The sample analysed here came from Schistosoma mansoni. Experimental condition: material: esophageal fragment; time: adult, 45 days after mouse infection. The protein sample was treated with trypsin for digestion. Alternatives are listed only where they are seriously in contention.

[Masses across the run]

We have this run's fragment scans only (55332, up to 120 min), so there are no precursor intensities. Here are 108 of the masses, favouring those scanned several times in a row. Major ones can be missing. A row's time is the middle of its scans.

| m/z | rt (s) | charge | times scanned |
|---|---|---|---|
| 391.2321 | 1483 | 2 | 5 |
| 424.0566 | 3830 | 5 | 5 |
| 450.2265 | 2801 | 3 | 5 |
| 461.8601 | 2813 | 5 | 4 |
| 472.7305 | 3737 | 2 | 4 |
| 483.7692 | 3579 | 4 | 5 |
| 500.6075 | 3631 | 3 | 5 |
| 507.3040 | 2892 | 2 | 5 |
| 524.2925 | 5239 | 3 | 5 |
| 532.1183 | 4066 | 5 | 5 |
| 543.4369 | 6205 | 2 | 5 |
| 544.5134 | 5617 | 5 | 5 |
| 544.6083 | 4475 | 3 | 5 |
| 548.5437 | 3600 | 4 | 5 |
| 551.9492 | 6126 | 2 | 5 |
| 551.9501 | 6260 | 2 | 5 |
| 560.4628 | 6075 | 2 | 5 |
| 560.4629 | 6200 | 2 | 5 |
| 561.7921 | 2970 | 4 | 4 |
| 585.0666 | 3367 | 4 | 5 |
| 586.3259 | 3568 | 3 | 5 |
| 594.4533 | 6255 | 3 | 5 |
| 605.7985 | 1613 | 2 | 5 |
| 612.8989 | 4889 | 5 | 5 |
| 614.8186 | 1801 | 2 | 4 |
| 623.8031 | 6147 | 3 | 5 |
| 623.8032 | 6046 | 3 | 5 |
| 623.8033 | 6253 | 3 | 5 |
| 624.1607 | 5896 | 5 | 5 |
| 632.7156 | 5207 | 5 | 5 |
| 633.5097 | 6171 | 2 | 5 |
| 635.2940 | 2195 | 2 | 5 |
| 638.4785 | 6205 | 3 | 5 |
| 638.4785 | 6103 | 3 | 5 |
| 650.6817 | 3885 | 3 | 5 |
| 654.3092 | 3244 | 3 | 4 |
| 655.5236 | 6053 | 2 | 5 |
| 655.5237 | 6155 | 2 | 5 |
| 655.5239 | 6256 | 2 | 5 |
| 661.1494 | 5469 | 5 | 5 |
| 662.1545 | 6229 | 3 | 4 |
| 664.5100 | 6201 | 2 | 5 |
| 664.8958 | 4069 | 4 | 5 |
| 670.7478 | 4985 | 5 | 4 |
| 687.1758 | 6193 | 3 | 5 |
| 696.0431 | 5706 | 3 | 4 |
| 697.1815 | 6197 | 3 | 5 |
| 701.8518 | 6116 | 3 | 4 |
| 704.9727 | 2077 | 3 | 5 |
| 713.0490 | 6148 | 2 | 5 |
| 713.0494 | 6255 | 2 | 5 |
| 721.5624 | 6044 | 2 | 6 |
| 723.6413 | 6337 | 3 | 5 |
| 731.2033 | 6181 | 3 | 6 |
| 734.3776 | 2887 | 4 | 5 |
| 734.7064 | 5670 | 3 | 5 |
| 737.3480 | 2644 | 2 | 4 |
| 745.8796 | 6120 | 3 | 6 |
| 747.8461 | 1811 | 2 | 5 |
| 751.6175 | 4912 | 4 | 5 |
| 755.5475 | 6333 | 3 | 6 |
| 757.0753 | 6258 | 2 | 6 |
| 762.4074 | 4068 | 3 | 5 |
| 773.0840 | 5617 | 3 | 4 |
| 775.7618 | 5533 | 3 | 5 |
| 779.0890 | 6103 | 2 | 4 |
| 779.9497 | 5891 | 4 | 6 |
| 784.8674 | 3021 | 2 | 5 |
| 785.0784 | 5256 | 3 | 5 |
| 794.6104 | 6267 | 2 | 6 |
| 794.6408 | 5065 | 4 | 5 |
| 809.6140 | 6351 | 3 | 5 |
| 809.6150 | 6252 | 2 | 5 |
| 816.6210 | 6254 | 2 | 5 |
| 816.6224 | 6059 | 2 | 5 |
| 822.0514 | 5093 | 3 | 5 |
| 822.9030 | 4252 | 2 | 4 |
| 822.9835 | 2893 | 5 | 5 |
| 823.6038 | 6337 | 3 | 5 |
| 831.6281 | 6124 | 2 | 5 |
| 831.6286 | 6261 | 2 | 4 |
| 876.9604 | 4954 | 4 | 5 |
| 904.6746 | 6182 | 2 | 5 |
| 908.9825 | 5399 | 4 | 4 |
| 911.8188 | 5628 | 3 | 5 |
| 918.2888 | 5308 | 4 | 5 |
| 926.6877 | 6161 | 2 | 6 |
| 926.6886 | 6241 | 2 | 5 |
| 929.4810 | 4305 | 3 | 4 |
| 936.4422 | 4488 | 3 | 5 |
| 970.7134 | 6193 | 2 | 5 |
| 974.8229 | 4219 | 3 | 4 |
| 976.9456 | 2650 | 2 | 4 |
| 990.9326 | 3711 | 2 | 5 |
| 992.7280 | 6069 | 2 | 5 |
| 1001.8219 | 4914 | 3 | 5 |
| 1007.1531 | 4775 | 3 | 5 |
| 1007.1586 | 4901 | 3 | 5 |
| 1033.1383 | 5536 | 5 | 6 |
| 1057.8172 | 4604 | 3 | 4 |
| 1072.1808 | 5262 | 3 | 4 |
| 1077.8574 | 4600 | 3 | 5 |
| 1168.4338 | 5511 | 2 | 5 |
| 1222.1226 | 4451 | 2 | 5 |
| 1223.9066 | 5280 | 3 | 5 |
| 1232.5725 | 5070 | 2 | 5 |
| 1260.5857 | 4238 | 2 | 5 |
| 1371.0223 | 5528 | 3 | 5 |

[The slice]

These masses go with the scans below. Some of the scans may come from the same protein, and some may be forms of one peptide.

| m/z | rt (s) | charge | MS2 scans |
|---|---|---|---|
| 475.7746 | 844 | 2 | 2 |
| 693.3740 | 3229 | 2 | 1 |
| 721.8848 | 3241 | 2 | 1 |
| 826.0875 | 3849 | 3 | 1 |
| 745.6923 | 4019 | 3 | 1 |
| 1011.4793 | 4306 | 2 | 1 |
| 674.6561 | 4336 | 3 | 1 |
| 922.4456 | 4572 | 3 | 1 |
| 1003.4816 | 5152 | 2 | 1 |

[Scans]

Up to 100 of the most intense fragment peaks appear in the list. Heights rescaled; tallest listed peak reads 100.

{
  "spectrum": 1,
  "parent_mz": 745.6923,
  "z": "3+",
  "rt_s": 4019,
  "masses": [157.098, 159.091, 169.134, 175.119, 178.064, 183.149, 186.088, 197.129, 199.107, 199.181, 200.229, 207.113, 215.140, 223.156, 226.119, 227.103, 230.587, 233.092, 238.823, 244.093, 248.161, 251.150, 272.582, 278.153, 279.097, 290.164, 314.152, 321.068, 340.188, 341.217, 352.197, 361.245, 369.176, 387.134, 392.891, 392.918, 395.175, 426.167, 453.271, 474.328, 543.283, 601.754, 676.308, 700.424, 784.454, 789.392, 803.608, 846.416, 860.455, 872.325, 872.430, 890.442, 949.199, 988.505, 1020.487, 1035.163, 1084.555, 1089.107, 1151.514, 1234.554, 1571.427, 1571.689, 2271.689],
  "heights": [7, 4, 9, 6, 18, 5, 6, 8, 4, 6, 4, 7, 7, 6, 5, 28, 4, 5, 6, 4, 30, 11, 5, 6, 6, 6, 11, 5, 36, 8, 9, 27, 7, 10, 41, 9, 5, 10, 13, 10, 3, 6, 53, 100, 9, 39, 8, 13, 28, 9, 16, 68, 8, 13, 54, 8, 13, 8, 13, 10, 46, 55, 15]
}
Ions assigned: 248.161: y2 +TK, 361.245: y3 +L, 474.328: y4 +I, 700.424: y6 +PE, 860.455: y7 +C[+57.0215], 1020.487: y8 +C[+57.0215], 279.097: b2 +YD, 426.167: b3 +F, 676.308: b5 +LH, 789.392: b6 +I, 890.442: b7 +T, 1084.555: b9 +PP, 872.430: b7-H2O, 197.129: int IT-H2O, 199.107: int TP, 215.140: int IT, 223.156: int LH-CO, 227.103: int PE, 251.150: int LH, 321.068: int C[+57.0215]C[+57.0215], 340.188: int PEI, 352.197: int HIT, 387.134: int C[+57.0215]PE, 453.271: int PEIL
Candidate peptides: {"YDFLHITPPMC[+57.0215]C[+57.0215]PEILTK": "99%"}
Protein: Sulfide:quinone oxidoreductase, mitochondrial (A0A3Q0KGN3)

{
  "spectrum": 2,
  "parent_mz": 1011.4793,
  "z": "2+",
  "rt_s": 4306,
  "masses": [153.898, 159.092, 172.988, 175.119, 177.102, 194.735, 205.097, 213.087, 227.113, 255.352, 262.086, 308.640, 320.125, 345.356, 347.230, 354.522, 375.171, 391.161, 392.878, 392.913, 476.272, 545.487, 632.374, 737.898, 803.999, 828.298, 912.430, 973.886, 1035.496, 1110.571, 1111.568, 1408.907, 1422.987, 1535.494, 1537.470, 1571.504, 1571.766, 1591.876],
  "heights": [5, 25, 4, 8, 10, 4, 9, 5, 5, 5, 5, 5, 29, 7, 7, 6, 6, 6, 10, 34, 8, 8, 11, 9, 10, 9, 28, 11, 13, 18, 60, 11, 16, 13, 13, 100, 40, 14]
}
Ions assigned: 347.230: y3 +VTK, 476.272: y4 +E, 912.430: y8, 1110.571: y10 +VV, 205.097: b2 +GF, 320.125: b3 +D, 391.161: b4 +A, 177.102: a2
Candidate peptides: {"GFDAFM[+15.9949]NIVVSDAYEVTK": "90%"}
Protein: Small nuclear ribonucleoprotein G (G4VI89)

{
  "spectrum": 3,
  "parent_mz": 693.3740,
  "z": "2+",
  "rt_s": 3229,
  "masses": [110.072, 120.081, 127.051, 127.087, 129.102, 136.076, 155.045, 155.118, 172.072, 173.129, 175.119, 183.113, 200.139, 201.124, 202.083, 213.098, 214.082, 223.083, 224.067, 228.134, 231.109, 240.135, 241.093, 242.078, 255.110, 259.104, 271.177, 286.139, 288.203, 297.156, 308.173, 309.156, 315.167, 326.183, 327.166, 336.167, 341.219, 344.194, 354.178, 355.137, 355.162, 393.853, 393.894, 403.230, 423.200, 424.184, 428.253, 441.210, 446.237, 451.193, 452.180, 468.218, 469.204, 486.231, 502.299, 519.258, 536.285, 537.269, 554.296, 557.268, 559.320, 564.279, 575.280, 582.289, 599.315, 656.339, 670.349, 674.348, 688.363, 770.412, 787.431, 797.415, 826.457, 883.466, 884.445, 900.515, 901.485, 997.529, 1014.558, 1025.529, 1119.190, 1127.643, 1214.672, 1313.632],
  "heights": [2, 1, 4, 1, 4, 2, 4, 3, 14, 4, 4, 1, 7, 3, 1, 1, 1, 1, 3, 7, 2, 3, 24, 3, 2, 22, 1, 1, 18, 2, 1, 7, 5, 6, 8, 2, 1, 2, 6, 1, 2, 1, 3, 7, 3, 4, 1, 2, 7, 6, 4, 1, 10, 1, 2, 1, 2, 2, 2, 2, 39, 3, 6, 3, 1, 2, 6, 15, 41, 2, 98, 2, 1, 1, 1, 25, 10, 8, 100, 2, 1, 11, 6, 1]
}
Ions assigned: 288.203: y2 +RI, 403.230: y3 +D, 502.299: y4 +V, 559.320: y5 +G, 688.363: y6 +E, 787.431: y7 +V, 900.515: y8 +I, 1014.558: y9 +N, 1127.643: y10 +I, 1214.672: y11 +S, 172.072: b2 +GN, 259.104: b3 +S, 486.231: b5 +IN, 599.315: b6 +I, 884.445: b9 +VEG, 271.177: y2-NH3, 670.349: y6-H2O, 770.412: y7-NH3, 997.529: y9-NH3, 155.045: b2-NH3, 241.093: b3-H2O, 242.078: b3-NH3, 354.178: b4-H2O, 355.162: b4-NH3, 468.218: b5-H2O, 469.204: b5-NH3, 582.289: b6-NH3, 231.109: a3, 173.129: int SI-CO, 183.113: int SI-H2O, 200.139: int IN-CO, 201.124: int SI, 202.083: int NS, 228.134: int IN, 286.139: int VEG, 297.156: int NSI-H2O, 315.167: int NSI, 341.219: int INI, 428.253: int SINI
Candidate peptides: {"GNSINIVEGVDRI": "99%"}
Protein: Small nuclear ribonucleoprotein G (G4VI89)

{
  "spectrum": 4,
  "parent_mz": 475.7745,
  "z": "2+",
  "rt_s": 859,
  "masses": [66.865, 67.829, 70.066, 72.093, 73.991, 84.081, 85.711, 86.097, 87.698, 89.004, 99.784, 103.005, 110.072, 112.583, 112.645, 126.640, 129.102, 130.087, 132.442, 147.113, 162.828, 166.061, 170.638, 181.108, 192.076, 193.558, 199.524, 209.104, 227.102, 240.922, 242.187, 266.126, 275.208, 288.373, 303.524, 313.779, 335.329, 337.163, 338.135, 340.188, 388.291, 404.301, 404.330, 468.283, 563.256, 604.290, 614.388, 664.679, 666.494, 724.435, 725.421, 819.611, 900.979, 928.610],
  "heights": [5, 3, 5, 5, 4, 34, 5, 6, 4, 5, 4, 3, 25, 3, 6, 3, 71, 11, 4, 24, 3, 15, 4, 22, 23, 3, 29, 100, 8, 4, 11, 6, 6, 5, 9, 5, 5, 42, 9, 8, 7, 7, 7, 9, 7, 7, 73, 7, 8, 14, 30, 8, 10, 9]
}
Ions assigned: 147.113: y1 +K, 275.208: y2 +K, 388.291: y3 +L, 614.388: y5 +PE, 209.104: b2 +AH, 337.163: b3 +Q, 563.256: b5 +PE, 129.102: y1-H2O, 130.087: y1-NH3, 724.435: y6-H2O, 725.421: y6-NH3, 181.108: a2, 227.102: int PE, 242.187: int LK, 266.126: int HQ, 340.188: int PEL, 468.283: int PELK, 70.066: immonium P, 84.081: immonium K-NH3, 86.097: immonium L/I, 110.072: immonium H
Candidate peptides: {"AHQPELKK": "99%"}
Protein: Small nuclear ribonucleoprotein G (G4VI89)

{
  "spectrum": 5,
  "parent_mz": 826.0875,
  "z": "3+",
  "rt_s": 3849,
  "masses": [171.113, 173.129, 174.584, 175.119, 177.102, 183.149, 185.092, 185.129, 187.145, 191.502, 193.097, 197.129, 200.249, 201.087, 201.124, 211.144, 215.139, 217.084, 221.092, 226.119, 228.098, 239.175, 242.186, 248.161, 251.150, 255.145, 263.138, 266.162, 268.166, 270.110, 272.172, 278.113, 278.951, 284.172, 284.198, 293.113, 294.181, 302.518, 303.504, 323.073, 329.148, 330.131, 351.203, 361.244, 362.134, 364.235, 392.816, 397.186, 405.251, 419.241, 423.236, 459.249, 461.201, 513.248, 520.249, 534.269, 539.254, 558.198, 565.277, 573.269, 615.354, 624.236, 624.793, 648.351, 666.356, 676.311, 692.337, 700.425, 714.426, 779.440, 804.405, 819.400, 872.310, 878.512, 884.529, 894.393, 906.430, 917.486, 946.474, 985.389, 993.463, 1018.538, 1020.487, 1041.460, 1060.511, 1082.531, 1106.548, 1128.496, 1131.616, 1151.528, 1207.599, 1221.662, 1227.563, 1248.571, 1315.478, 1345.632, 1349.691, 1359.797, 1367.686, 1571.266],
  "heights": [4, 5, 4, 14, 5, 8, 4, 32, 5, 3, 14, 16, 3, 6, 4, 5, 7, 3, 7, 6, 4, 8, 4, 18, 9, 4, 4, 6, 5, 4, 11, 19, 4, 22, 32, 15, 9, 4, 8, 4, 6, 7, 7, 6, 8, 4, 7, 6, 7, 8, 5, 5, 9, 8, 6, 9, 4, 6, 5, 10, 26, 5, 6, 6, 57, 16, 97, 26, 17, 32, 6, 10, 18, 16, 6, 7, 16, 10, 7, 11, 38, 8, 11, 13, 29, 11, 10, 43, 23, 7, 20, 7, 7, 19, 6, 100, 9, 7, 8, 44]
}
Against scan 1, the neutral mass is about 241.19 Da heavier. Recurring here: scan 1's y2, y3, y6 and y8. Moved by the same mass: scan 1's b5 to 917.486 (b7 here), b7 to 1131.616 (b9 here).
Ions assigned: 248.161: y2 +TK, 361.244: y3 +L, 700.425: y6 +PEI, 1020.487: y8 +C[+57.0215]C[+57.0215], 1151.528: y9 +M, 1248.571: y10 +P, 624.793: y10++, 1345.632: y11 +P, 242.186: b2 +IK, 405.251: b3 +Y, 917.486: b7, 459.249: b7++, 1131.616: b9 +IT, 993.463: b16-NH3++, 1106.548: b18-NH3++, 364.235: int LHI, 513.248: int DFLH, 539.254: int YDFL
Candidate peptides: {"IKYDFLHITPPMC[+57.0215]C[+57.0215]PEILTK": "98%"}
Protein: Sulfide:quinone oxidoreductase, mitochondrial (A0A3Q0KGN3)
Likely interfering peptide: LAVVYESVPC[+57.0215]GNESLKPVPAVTLVLPVADHK (4+), giving 185.129: b2, 284.172: y2, 284.198: b3, 666.356: y6, 779.440: y7, 878.512: y8, 1359.797: y13

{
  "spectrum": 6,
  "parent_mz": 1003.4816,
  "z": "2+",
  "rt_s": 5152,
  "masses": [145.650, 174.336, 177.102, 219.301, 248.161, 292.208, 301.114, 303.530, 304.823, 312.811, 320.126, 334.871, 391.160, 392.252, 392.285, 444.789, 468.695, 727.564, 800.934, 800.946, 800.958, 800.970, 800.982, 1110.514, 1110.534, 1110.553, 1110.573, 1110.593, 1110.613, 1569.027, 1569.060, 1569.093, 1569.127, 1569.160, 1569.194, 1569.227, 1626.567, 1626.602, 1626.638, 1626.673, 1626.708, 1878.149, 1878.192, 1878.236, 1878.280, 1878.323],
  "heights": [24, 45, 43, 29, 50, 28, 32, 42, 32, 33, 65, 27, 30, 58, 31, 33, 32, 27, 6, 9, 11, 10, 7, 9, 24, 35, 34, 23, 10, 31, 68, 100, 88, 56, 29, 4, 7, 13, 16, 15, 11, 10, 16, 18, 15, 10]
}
Relative to scan 2, the neutral mass is about 16.00 Da lighter. The peaks in common include scan 2's b3, b4 and y10.
Ions assigned: 248.161: y2 +TK, 1110.573: y10, 320.126: b3 +GFD, 391.160: b4 +A, 177.102: a2
Candidate peptides: {"GFDAFMNIVVSDAYEVTK": "60%", "anything else": "40%"}
Protein: Small nuclear ribonucleoprotein G (G4VI89), if the peptide is right

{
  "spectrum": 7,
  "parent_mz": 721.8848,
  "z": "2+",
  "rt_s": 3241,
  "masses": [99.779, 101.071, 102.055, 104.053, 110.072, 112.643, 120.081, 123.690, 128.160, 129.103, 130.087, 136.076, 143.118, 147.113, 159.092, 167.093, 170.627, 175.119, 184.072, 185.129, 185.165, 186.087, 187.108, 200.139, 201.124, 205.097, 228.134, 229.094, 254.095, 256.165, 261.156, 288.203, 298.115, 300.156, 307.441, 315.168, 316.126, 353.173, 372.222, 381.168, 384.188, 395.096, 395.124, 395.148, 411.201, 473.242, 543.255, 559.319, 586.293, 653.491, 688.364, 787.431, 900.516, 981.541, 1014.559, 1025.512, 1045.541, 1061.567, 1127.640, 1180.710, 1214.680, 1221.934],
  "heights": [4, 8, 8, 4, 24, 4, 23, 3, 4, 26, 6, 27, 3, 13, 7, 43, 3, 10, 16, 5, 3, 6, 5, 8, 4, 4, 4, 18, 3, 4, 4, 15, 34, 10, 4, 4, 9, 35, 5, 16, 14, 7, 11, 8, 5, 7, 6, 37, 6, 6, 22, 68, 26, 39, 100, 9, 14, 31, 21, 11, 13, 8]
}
Relative to scan 3, the neutral mass is about 57.02 Da heavier. Recurring here: scan 3's y2, y5, y6, y7, y8, y9, y10 and y11. Moved by the same mass: scan 3's b2 to 229.094, b3 to 316.126, b5 to 543.255.
Ions assigned: 288.203: y2 +RI, 559.319: y5 +GVD, 688.364: y6 +E, 787.431: y7 +V, 900.516: y8 +I, 1014.559: y9 +N, 1127.640: y10 +I, 1214.680: y11 +S, 229.094: b2 +[+57.0215]-GN, 316.126: b3 +S, 543.255: b5 +IN, 298.115: b3-H2O, 411.201: b4-H2O, 200.139: int IN-CO, 201.124: int SI, 228.134: int IN, 315.168: int NSI, 102.055: immonium E
Candidate peptides: {"[+57.0215]-GNSINIVEGVDRI": "70%", "anything else": "30%"}
Protein: Small nuclear ribonucleoprotein G (G4VI89), if the peptide is right

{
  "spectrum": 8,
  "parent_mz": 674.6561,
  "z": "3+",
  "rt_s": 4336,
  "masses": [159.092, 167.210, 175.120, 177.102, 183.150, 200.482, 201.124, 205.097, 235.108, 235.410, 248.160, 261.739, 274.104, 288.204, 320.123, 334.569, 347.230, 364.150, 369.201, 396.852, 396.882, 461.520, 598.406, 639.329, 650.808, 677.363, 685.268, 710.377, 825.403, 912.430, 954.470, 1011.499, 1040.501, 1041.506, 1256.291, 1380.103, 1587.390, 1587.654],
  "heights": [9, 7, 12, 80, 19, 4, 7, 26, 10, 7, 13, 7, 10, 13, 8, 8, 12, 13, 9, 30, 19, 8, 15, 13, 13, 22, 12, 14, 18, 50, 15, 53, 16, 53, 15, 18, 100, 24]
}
Same neutral mass as scan 2, in a different charge state. Recurring here: scan 2's b2, b3, y3 and y8.
Ions assigned: 248.160: y2 +TK, 347.230: y3 +V, 639.329: y5 +YE, 710.377: y6 +A, 825.403: y7 +D, 912.430: y8 +S, 1011.499: y9 +V, 205.097: b2 +GF, 320.123: b3 +D, 685.268: b6 +AFM[+15.9949], 177.102: a2, 274.104: int SDA, 364.150: int AYE
Candidate peptides: {"GFDAFM[+15.9949]NIVVSDAYEVTK": "99%"}
Protein: Small nuclear ribonucleoprotein G (G4VI89)

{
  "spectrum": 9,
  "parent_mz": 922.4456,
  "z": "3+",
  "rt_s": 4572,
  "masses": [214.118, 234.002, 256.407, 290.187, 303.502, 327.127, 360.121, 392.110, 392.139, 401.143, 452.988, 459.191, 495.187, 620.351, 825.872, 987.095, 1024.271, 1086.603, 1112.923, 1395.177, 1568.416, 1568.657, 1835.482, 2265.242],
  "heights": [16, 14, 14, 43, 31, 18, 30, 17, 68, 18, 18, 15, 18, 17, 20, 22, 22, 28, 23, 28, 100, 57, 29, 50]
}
Ions assigned: none
Candidate peptides: none found

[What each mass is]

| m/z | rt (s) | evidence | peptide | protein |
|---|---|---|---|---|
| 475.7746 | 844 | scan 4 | AHQPELKK | Small nuclear ribonucleoprotein G (G4VI89) |
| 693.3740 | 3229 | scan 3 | GNSINIVEGVDRI | Small nuclear ribonucleoprotein G (G4VI89) |
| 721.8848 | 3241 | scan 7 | [+57.0215]-GNSINIVEGVDRI (uncertain) | Small nuclear ribonucleoprotein G (G4VI89), if the peptide is right |
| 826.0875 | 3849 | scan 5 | IKYDFLHITPPMC[+57.0215]C[+57.0215]PEILTK | Sulfide:quinone oxidoreductase, mitochondrial (A0A3Q0KGN3) |
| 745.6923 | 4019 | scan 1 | YDFLHITPPMC[+57.0215]C[+57.0215]PEILTK | Sulfide:quinone oxidoreductase, mitochondrial (A0A3Q0KGN3) |
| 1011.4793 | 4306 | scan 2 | GFDAFM[+15.9949]NIVVSDAYEVTK | Small nuclear ribonucleoprotein G (G4VI89) |
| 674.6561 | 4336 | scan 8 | GFDAFM[+15.9949]NIVVSDAYEVTK | Small nuclear ribonucleoprotein G (G4VI89) |
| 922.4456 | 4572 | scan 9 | unlabelled | - |
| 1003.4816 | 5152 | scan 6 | GFDAFMNIVVSDAYEVTK (uncertain) | Small nuclear ribonucleoprotein G (G4VI89), if the peptide is right |

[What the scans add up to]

- Scans 1 and 5: 2 peptides of Sulfide:quinone oxidoreductase, mitochondrial (A0A3Q0KGN3). These scans cover residues 320-339 of its 494 residues.
- Scans 2, 3, 4 and 8: 3 peptides of Small nuclear ribonucleoprotein G (G4VI89). These scans cover residues 4-11, 33-50 and 64-76 of its 76 residues. Scans 6 and 7 may belong here too.